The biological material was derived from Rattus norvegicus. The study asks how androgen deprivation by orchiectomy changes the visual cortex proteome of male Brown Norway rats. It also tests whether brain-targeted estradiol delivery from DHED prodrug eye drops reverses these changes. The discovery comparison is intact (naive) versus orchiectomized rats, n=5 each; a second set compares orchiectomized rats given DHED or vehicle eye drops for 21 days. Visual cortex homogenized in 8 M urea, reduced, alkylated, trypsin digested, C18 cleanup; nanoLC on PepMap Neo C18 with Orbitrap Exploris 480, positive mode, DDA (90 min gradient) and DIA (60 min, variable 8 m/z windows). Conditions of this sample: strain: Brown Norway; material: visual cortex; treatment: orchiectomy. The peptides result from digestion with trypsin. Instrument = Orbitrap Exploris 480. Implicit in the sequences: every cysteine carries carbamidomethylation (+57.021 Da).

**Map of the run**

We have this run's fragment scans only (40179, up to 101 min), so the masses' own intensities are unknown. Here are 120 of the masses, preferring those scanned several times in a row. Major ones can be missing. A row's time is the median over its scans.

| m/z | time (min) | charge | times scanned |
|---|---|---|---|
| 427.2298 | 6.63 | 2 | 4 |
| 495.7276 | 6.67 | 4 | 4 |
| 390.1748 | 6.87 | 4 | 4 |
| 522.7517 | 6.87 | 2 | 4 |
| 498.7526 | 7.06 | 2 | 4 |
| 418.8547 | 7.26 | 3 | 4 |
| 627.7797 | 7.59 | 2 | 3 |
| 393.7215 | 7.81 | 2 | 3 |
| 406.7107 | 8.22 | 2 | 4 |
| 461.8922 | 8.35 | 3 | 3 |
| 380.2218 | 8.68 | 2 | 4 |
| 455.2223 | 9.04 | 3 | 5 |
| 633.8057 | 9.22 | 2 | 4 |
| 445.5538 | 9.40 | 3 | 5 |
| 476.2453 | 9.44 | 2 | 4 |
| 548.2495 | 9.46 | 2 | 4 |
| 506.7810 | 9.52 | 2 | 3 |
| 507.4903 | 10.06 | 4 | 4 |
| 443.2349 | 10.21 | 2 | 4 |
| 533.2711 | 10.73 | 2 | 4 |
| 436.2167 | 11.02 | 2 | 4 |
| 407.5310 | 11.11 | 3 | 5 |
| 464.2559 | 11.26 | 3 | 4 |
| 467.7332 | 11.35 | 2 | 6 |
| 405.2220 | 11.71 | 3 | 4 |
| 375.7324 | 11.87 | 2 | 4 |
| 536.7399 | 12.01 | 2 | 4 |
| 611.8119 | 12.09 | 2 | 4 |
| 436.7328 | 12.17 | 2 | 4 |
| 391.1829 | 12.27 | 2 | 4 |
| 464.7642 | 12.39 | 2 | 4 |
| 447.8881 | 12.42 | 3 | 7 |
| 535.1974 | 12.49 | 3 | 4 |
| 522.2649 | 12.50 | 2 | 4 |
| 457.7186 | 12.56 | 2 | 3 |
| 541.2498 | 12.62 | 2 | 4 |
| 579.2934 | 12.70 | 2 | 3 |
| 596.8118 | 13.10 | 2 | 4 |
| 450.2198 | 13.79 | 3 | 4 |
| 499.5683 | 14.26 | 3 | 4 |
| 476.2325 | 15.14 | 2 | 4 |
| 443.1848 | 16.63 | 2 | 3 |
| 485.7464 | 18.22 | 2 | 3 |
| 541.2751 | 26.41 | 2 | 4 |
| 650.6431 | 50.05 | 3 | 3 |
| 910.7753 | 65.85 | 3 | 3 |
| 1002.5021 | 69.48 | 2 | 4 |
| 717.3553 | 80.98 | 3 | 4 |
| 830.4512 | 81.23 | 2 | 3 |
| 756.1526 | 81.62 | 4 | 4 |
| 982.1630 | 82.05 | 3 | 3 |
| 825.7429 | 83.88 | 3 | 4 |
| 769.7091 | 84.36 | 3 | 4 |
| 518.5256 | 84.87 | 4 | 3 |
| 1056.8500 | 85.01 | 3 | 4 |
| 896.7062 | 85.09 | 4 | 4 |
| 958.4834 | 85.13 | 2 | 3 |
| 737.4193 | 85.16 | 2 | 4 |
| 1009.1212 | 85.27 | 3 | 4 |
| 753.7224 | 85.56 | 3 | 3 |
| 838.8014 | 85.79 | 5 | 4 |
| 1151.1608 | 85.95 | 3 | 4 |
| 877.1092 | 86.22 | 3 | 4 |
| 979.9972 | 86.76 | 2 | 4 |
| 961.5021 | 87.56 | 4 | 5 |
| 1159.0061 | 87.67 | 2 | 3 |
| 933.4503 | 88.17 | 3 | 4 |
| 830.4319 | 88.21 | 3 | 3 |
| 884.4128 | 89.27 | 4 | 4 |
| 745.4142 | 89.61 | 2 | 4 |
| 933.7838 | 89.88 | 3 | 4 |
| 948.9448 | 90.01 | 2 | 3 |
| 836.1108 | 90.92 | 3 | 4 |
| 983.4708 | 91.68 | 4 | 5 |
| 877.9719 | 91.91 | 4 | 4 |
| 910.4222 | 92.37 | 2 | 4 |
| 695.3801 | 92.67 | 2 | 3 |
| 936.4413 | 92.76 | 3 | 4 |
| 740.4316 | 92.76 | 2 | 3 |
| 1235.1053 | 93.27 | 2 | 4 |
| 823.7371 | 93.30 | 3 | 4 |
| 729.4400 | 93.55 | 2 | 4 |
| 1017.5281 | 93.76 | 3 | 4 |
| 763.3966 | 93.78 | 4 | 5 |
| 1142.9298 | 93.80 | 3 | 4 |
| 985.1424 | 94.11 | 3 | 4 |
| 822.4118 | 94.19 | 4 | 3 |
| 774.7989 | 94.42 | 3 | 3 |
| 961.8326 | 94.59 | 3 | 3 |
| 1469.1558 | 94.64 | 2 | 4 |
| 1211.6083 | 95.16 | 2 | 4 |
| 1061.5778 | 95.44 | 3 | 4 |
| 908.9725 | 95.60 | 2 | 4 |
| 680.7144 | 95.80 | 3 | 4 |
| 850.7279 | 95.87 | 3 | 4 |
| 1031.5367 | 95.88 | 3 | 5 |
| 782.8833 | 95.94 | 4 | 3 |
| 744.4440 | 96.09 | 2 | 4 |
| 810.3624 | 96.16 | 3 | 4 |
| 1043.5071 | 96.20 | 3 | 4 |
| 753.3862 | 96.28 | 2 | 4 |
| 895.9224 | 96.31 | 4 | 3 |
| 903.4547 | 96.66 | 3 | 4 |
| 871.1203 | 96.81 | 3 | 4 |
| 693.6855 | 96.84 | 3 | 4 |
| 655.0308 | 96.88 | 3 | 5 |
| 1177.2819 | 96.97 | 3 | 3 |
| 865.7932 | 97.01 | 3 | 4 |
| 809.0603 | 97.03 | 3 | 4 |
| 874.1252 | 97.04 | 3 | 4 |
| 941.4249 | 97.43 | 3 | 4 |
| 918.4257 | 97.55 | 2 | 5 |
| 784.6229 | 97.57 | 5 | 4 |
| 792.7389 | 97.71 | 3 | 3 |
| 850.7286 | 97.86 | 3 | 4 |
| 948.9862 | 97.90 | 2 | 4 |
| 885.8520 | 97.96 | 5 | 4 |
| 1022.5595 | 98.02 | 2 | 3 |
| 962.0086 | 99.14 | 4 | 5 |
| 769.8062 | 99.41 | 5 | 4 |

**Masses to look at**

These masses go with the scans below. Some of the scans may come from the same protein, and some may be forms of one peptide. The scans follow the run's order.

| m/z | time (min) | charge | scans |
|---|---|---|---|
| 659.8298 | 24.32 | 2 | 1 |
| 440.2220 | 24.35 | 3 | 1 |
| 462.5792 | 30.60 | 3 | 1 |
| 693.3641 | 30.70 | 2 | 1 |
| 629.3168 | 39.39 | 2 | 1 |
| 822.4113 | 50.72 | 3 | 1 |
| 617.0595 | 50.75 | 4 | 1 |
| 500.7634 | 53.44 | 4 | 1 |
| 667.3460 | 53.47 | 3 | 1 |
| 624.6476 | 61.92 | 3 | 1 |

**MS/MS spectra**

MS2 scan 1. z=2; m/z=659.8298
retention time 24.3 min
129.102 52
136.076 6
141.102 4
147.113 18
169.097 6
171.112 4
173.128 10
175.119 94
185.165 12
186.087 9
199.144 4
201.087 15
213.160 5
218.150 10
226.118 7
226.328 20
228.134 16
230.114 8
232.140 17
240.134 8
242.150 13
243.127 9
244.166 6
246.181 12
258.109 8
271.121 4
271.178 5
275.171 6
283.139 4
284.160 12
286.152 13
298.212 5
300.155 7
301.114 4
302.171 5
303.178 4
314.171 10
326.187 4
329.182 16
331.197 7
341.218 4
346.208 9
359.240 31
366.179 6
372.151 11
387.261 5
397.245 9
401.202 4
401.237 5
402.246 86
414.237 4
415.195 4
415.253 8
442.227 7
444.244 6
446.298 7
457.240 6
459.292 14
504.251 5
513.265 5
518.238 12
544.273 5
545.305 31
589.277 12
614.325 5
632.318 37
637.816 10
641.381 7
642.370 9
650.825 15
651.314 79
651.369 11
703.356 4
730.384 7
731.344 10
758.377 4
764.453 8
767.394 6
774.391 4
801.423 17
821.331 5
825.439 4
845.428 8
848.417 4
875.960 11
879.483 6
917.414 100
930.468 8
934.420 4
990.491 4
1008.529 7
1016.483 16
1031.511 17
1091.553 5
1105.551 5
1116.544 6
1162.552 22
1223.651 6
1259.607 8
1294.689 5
Match: RMTEAAAADVQR (0.99)
From: Cytosolic non-specific dipeptidase (Cndp2, Q6Q0N1)
Peak assignments: y(1) 175.119 | y(2) 303.178 | y(3) 402.246 | y(7) 730.384 | y(8) 801.423 | y(9) 930.468 | y(10) 1031.511 | y(11) 1162.552 | b(4) 518.238 | b(5) 589.277 | b(7) 731.344 | b(7) 2+ 366.179 | b(9) 917.414 | b(10) 1016.483 | y(2)-NH3 286.152 | b(2)-NH3 271.121 | a(7) 703.356 | precursor-H2O 2+ 650.825 | precursor-NH3 2+ 651.314 | int(EA) 201.087 | int(AAD) 258.109
Further peaks fit a co-eluting peptide: VQTVQQASKEDIPGRGHK (3+), giving y(1) 147.113 | b(2) 228.134 | b(3) 329.182 | y(6) 651.369 | y(7) 764.453 | y(8) 879.483 | y(9) 1008.529 | y(11) 1223.651 | y(12) 1294.689

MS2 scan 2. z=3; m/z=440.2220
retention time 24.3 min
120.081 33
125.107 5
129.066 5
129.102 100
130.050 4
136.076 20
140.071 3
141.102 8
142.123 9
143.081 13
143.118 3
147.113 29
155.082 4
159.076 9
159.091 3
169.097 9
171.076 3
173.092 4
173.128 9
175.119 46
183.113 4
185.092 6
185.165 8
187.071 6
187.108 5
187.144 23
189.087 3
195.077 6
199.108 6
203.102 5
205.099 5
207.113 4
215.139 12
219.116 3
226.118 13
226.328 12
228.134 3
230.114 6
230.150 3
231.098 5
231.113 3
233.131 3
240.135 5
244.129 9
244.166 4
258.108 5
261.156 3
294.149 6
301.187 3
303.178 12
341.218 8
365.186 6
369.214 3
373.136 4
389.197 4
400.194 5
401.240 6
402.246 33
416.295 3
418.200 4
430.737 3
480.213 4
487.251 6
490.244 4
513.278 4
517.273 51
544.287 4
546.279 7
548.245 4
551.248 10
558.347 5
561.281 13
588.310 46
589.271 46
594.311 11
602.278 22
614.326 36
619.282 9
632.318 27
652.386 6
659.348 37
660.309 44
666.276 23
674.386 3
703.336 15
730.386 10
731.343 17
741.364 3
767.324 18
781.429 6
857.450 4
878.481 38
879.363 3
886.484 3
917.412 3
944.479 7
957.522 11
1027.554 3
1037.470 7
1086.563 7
The same neutral mass as scan 1, in a different charge state and at about the same time. Shared peaks include that scan's b(5), b(9), y(1), y(2), y(3) and y(7).
Match: RMTEAAAADVQR (0.99)
From: Cytosolic non-specific dipeptidase (Cndp2, Q6Q0N1)
Peak assignments: y(1) 175.119 | y(2) 303.178 | y(3) 402.246 | y(4) 517.273 | y(5) 588.310 | y(6) 659.348 | y(7) 730.386 | b(3) 389.197 | b(5) 589.271 | b(6) 660.309 | b(9) 917.412 | a(5) 561.281 | a(6) 632.318 | int(AAD) 258.108

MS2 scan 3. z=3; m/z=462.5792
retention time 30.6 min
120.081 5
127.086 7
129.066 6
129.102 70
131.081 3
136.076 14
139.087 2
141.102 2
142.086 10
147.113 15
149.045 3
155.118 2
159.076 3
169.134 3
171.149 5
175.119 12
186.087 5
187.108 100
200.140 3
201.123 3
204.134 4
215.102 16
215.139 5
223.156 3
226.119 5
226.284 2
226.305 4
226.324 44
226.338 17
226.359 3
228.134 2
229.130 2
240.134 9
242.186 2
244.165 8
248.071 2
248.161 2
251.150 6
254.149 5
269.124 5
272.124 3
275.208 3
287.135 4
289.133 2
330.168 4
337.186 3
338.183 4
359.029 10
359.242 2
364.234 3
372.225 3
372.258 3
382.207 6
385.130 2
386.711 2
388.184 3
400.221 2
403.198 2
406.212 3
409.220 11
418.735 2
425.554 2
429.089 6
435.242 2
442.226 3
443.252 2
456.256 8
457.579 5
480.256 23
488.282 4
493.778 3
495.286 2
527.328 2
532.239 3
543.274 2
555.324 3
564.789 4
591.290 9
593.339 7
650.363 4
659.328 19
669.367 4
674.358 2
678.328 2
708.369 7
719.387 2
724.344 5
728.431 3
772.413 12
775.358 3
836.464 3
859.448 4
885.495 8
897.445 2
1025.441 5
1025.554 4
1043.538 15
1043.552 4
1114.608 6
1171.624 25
Match: DVGAGTLLHSCKK (0.99)
From: Cytosolic non-specific dipeptidase (Cndp2, Q6Q0N1)
Peak assignments: y(1) 147.113 | y(2) 275.208 | y(3) 435.242 | y(5) 659.328 | y(5) 2+ 330.168 | y(6) 772.413 | y(6) 2+ 386.711 | y(7) 885.495 | y(7) 2+ 443.252 | y(8) 2+ 493.778 | y(10) 1114.608 | y(11) 1171.624 | b(2) 215.102 | b(3) 272.124 | y(1)-H2O 129.102 | y(9)-H2O 1025.554 | a(2) 187.108 | int(GAG) 186.087 | int(VGA) 228.134 | int(GAGT) 287.135 | int(LHS) 338.183 | int(LLH) 364.234 | int(HSC) 385.130

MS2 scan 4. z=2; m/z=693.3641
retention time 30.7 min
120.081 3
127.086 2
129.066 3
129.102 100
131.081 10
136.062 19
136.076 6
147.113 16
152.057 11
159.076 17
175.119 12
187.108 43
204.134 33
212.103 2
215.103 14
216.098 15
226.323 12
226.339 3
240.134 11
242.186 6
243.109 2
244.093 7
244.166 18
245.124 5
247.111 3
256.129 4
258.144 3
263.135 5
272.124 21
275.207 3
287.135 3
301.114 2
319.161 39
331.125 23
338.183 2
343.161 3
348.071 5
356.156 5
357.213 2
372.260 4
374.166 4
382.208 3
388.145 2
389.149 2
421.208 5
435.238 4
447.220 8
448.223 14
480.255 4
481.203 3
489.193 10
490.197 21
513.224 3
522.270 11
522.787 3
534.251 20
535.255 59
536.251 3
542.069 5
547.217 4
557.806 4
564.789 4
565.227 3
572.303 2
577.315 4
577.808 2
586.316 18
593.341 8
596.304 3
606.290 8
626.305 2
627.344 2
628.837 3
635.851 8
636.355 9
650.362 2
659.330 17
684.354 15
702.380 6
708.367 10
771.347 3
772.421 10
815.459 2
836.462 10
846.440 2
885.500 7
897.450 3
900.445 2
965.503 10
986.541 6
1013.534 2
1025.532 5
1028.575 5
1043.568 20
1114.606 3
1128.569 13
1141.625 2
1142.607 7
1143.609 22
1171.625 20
Same neutral mass as scan 3, in a different charge state and at about the same time. Recurring here: that scan's y(1), y(2), y(3), y(5), y(6), y(7), y(10) and y(11).
Match: DVGAGTLLHSCKK (0.99)
From: Cytosolic non-specific dipeptidase (Cndp2, Q6Q0N1)
Peak assignments: y(1) 147.113 | y(2) 275.207 | y(3) 435.238 | y(4) 522.270 | y(5) 659.330 | y(6) 772.421 | y(7) 885.500 | y(8) 986.541 | y(9) 1043.568 | y(10) 1114.606 | y(10) 2+ 557.806 | y(11) 1171.625 | y(11) 2+ 586.316 | y(12) 2+ 635.851 | b(2) 215.103 | b(3) 272.124 | b(4) 343.161 | y(1)-H2O 129.102 | y(11)-H2O 2+ 577.315 | y(11)-NH3 2+ 577.808 | b(7)-H2O 596.304 | b(9)-H2O 846.440 | a(2) 187.108 | precursor-H2O 2+ 684.354 | int(GAGT) 287.135 | int(LHS) 338.183 | int(HSCK) 513.224 | y(12) 2+ 13C 636.355

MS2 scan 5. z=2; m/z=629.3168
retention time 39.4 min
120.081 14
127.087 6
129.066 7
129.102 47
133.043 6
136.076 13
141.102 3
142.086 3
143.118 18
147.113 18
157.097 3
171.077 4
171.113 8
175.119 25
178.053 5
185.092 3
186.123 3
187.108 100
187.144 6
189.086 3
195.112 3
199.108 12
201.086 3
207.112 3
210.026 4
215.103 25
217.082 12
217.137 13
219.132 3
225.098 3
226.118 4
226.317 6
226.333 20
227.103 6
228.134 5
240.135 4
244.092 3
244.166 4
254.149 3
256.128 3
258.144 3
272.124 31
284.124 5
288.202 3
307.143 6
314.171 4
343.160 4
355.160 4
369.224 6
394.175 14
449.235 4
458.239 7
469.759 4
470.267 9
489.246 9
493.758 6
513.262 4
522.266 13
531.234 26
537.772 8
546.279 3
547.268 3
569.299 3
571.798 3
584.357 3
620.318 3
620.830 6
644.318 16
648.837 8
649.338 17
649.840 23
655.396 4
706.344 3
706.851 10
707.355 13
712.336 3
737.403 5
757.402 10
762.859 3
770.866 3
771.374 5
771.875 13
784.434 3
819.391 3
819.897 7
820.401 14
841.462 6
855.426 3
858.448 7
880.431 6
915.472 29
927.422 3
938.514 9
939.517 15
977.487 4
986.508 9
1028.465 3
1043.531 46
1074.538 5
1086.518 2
Relative to scan 4, this peptide measures about 128.09 Da lighter. Shared peaks include that scan's b(2), b(3), b(4) and y(1). Shifted by that mass: scan 4's y(3) to 307.143 (y(2) here), y(4) to 394.175 (y(3) here), y(5) to 531.234 (y(4) here), y(6) to 644.318 (y(5) here), y(7) to 757.402 (y(6) here).
Match: DVGAGTLLHSCK (0.99)
From: Cytosolic non-specific dipeptidase (Cndp2, Q6Q0N1)
Peak assignments: y(1) 147.113 | y(2) 307.143 | y(3) 394.175 | y(4) 531.234 | y(5) 644.318 | y(6) 757.402 | y(7) 858.448 | y(8) 915.472 | y(8) 2+ 458.239 | y(9) 986.508 | y(9) 2+ 493.758 | y(10) 1043.531 | y(10) 2+ 522.266 | y(11) 2+ 571.798 | b(2) 215.103 | b(3) 272.124 | b(4) 343.160 | y(1)-H2O 129.102 | y(8)-H2O 2+ 449.235 | y(10)-H2O 2+ 513.262 | a(2) 187.108 | int(GA) 129.066 | int(VG) 157.097 | int(HS) 225.098 | int(VGA) 228.134 | immonium C(cam) 133.043

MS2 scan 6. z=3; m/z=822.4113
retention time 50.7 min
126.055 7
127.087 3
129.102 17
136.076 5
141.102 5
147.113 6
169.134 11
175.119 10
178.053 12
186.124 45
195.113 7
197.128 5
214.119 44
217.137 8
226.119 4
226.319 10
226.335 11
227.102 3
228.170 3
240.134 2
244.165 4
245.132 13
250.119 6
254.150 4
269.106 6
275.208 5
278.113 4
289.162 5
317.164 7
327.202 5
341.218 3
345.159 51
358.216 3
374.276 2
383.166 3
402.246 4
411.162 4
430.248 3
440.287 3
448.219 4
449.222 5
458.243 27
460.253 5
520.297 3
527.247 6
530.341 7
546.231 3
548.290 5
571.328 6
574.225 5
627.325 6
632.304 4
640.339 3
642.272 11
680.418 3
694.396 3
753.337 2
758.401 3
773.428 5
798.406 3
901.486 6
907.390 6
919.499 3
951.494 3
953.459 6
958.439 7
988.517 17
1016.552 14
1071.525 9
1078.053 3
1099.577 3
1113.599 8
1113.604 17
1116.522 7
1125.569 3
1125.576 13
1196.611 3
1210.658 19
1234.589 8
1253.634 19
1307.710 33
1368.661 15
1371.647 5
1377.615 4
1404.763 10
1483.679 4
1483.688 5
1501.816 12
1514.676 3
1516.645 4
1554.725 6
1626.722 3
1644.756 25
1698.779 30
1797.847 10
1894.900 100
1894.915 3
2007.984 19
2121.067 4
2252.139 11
Match: NVMLLPVGSADDGAHSQNEKLNR (0.99)
From: Cytosolic non-specific dipeptidase (Cndp2, Q6Q0N1)
Peak assignments: y(1) 175.119 | y(2) 289.162 | y(3) 402.246 | y(4) 530.341 | y(6) 773.428 | y(7) 901.486 | y(8) 988.517 | y(9) 1125.576 | y(10) 1196.611 | y(11) 1253.634 | y(11) 2+ 627.325 | y(12) 1368.661 | y(13) 1483.688 | y(14) 1554.725 | y(16) 1698.779 | y(17) 1797.847 | y(18) 1894.900 | y(19) 2007.984 | y(20) 2121.067 | b(2) 214.119 | b(3) 345.159 | b(4) 458.243 | b(5) 571.328 | a(2) 186.124 | a(3) 317.164 | a(4) 430.248 | int(PV-CO) 169.134 | int(PV) 197.128 | int(ML-CO) 217.137 | int(ML) 245.132 | int(PVG) 254.150 | int(MLL) 358.216 | int(PVGSAD) 527.247
Further peaks fit a co-eluting peptide: AAPPPPPPPPPPLGADR (2+), giving b(3) 240.134 | b(10) 919.499 | b(11) 1016.552 | b(12) 1113.604 | y(12) 1210.658 | y(13) 1307.710 | y(14) 1404.763 | y(15) 1501.816

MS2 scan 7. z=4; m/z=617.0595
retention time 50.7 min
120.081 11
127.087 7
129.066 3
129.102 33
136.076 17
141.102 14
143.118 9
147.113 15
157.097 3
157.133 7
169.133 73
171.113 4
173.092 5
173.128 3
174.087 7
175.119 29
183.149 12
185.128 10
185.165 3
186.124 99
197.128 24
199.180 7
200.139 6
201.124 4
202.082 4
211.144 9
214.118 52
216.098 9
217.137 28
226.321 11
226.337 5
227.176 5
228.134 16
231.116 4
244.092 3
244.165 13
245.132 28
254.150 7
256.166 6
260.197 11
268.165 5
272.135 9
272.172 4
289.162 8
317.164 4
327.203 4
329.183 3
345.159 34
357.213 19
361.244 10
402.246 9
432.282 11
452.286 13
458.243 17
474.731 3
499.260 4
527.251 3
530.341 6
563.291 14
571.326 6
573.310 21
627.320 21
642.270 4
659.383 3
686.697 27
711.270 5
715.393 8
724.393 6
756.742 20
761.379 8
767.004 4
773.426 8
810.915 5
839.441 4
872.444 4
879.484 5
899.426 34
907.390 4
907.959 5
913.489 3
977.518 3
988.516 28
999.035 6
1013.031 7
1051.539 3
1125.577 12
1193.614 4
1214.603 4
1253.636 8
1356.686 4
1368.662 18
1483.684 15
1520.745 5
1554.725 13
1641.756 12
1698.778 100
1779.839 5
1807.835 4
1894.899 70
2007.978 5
The same neutral mass as scan 6, in a different charge state and at about the same time. Recurring here: scan 6's y(11), y(11) 2+, y(12), y(13), y(14), y(16), y(18) and y(19).
Match: NVMLLPVGSADDGAHSQNEKLNR (0.99)
From: Cytosolic non-specific dipeptidase (Cndp2, Q6Q0N1)
Peak assignments: y(1) 175.119 | y(2) 289.162 | y(3) 402.246 | y(4) 530.341 | y(5) 659.383 | y(6) 773.426 | y(8) 988.516 | y(9) 1125.577 | y(9) 2+ 563.291 | y(11) 1253.636 | y(11) 2+ 627.320 | y(12) 1368.662 | y(13) 1483.684 | y(14) 1554.725 | y(15) 1641.756 | y(16) 1698.778 | y(17) 2+ 899.426 | y(18) 1894.899 | y(19) 2007.978 | b(2) 214.118 | b(3) 345.159 | b(4) 458.243 | b(5) 571.326 | y(2)-NH3 272.135 | y(17)-H2O 1779.839 | a(2) 186.124 | a(3) 317.164 | int(GA) 129.066 | int(VG-CO) 129.102 | int(VG) 157.097 | int(PV-CO) 169.133 | int(LP-CO) 183.149 | int(PV) 197.128 | int(LL-CO) 199.180 | int(LN-CO) 200.139 | int(LP) 211.144 | int(SQ) 216.098 | int(ML-CO) 217.137 | int(LL) 227.176 | int(LN) 228.134 | int(VM) 231.116 | int(NE) 244.092 | int(ML) 245.132 | int(PVG) 254.150

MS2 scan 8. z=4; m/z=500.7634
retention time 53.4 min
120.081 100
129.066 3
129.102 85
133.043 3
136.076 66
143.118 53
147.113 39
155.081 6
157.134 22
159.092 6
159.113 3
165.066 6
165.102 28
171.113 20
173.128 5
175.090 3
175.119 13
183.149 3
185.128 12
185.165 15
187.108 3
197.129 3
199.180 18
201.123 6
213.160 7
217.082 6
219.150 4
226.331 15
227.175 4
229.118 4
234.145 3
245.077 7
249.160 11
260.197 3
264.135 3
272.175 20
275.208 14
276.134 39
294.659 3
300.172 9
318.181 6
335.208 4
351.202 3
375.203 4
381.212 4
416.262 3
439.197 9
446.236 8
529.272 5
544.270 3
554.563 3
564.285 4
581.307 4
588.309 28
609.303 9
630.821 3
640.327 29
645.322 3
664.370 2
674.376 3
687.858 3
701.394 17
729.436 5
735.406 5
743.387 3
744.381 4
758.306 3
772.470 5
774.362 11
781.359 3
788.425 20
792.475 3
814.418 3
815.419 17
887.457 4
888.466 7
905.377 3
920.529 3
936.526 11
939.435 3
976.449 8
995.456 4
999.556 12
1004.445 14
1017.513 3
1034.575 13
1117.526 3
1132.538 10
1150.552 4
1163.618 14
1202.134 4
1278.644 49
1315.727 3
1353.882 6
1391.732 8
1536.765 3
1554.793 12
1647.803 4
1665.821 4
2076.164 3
Match: AVFQYIDENQDRFVKK (0.99)
From: Cytosolic non-specific dipeptidase (Cndp2, Q6Q0N1)
Peak assignments: y(1) 147.113 | y(2) 275.208 | y(6) 792.475 | y(7) 920.529 | y(8) 1034.575 | y(9) 1163.618 | y(10) 1278.644 | y(11) 1391.732 | y(12) 1554.793 | b(2) 171.113 | b(3) 318.181 | b(4) 446.236 | b(5) 609.303 | y(1)-H2O 129.102 | y(10)-H2O 2+ 630.821 | y(11)-NH3 2+ 687.858 | y(13)-NH3 1665.821 | b(3)-H2O 300.172 | a(2) 143.118 | a(5) 581.307 | int(VFQ) 375.203 | int(FQY) 439.197 | immonium F 120.081 | immonium Y 136.076
Further peaks fit a co-eluting peptide: LIETYFSK (2+), giving b(2) 227.175 | y(2) 234.145 | y(3) 381.212 | y(5) 645.322 | y(6) 774.362 | y(7) 887.457

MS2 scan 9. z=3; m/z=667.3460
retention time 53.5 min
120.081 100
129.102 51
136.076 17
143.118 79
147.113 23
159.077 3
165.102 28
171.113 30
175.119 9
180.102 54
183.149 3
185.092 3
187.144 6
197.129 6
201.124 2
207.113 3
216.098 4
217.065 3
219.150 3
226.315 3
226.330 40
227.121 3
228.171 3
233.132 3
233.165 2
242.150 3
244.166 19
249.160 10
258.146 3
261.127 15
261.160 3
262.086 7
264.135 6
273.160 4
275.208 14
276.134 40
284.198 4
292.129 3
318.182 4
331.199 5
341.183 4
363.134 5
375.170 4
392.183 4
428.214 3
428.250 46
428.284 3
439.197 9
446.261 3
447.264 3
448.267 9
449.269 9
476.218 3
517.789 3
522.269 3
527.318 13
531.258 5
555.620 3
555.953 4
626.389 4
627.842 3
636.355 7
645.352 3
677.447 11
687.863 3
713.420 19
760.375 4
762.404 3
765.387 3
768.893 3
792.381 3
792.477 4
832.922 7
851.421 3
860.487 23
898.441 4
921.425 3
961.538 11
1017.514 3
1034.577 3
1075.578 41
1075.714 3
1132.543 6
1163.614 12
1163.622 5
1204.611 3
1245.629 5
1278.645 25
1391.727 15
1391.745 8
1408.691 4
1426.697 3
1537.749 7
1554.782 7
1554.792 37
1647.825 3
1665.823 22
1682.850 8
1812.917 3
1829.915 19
The same neutral mass as scan 8, in a different charge state and at about the same time. The peaks in common include scan 8's y(1), y(2), y(6), y(8), y(9), y(10), y(11) and y(12).
Match: AVFQYIDENQDRFVKK (0.99)
From: Cytosolic non-specific dipeptidase (Cndp2, Q6Q0N1)
Peak assignments: y(1) 147.113 | y(2) 275.208 | y(5) 677.447 | y(6) 792.477 | y(8) 1034.577 | y(8) 2+ 517.789 | y(9) 1163.614 | y(10) 1278.645 | y(11) 1391.727 | y(12) 1554.792 | y(13) 1682.850 | y(14) 1829.915 | b(2) 171.113 | b(3) 318.182 | y(1)-H2O 129.102 | y(12)-H2O 2+ 768.893 | y(13)-NH3 1665.823 | y(13)-H2O 2+ 832.922 | a(2) 143.118 | int(VK) 228.171 | int(QY-CO) 264.135 | int(FQ) 276.134 | int(QY) 292.129 | int(YID) 392.183 | int(FQY) 439.197 | immonium F 120.081 | immonium Y 136.076

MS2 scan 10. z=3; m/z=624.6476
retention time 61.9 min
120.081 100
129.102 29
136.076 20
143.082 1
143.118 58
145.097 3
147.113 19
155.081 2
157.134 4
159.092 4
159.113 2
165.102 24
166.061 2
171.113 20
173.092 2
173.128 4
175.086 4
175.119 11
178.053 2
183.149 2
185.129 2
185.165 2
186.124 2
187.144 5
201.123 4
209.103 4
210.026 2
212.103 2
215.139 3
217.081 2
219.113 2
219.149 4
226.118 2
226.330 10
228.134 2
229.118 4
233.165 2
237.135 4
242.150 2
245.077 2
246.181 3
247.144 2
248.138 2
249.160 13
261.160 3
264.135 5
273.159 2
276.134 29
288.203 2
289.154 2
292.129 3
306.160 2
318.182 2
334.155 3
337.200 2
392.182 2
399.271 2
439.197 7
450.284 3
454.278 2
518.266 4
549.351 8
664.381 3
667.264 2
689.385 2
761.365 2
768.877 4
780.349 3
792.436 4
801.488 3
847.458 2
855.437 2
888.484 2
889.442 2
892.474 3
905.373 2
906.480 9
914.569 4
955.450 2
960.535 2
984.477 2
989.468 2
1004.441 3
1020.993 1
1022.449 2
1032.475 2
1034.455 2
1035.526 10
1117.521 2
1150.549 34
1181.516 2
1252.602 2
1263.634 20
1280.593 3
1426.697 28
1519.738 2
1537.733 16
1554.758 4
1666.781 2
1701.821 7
Against scan 9, the neutral mass is about 128.10 Da lighter. The peaks in common include that scan's b(2), b(3) and y(1). Moved by the same mass: that scan's y(5) to 549.351 (y(4) here), y(6) to 664.381 (y(5) here), y(8) to 906.480 (y(7) here), y(9) to 1035.526 (y(8) here), y(10) to 1150.549 (y(9) here).
Match: AVFQYIDENQDRFVK (0.99)
From: Cytosolic non-specific dipeptidase (Cndp2, Q6Q0N1)
Peak assignments: y(1) 147.113 | y(2) 246.181 | y(4) 549.351 | y(5) 664.381 | y(6) 792.436 | y(7) 906.480 | y(8) 1035.526 | y(8) 2+ 518.266 | y(9) 1150.549 | y(10) 1263.634 | y(11) 1426.697 | y(12) 1554.758 | y(13) 1701.821 | b(2) 171.113 | b(3) 318.182 | y(1)-H2O 129.102 | y(12)-NH3 1537.733 | y(12)-H2O 2+ 768.877 | a(2) 143.118 | int(ID-CO) 201.123 | int(DE-CO) 217.081 | int(VF-CO) 219.149 | int(ID) 229.118 | int(DE) 245.077 | int(VF) 247.144 | int(FQ-CO) 248.138 | int(QY-CO) 264.135 | int(FQ) 276.134 | int(QY) 292.129 | int(YID) 392.182 | int(FQY) 439.197 | immonium F 120.081 | immonium Y 136.076

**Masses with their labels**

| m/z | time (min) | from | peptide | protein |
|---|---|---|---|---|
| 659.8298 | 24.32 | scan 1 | RMTEAAAADVQR | Cndp2 |
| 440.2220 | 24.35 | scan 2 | RMTEAAAADVQR | Cndp2 |
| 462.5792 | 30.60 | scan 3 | DVGAGTLLHSCKK | Cndp2 |
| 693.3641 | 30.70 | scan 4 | DVGAGTLLHSCKK | Cndp2 |
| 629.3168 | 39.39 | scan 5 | DVGAGTLLHSCK | Cndp2 |
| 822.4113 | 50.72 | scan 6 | NVMLLPVGSADDGAHSQNEKLNR | Cndp2 |
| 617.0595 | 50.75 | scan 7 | NVMLLPVGSADDGAHSQNEKLNR | Cndp2 |
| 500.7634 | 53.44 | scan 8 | AVFQYIDENQDRFVKK | Cndp2 |
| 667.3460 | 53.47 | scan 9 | AVFQYIDENQDRFVKK | Cndp2 |
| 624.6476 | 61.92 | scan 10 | AVFQYIDENQDRFVK | Cndp2 |

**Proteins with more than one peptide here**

- Scans 1, 2, 3, 4, 5, 6, 7, 8, 9 and 10: 6 peptides of Cytosolic non-specific dipeptidase (Cndp2, Q6Q0N1). These scans cover residues 6-21, 43-54, 290-302 and 431-453 of its 475 residues.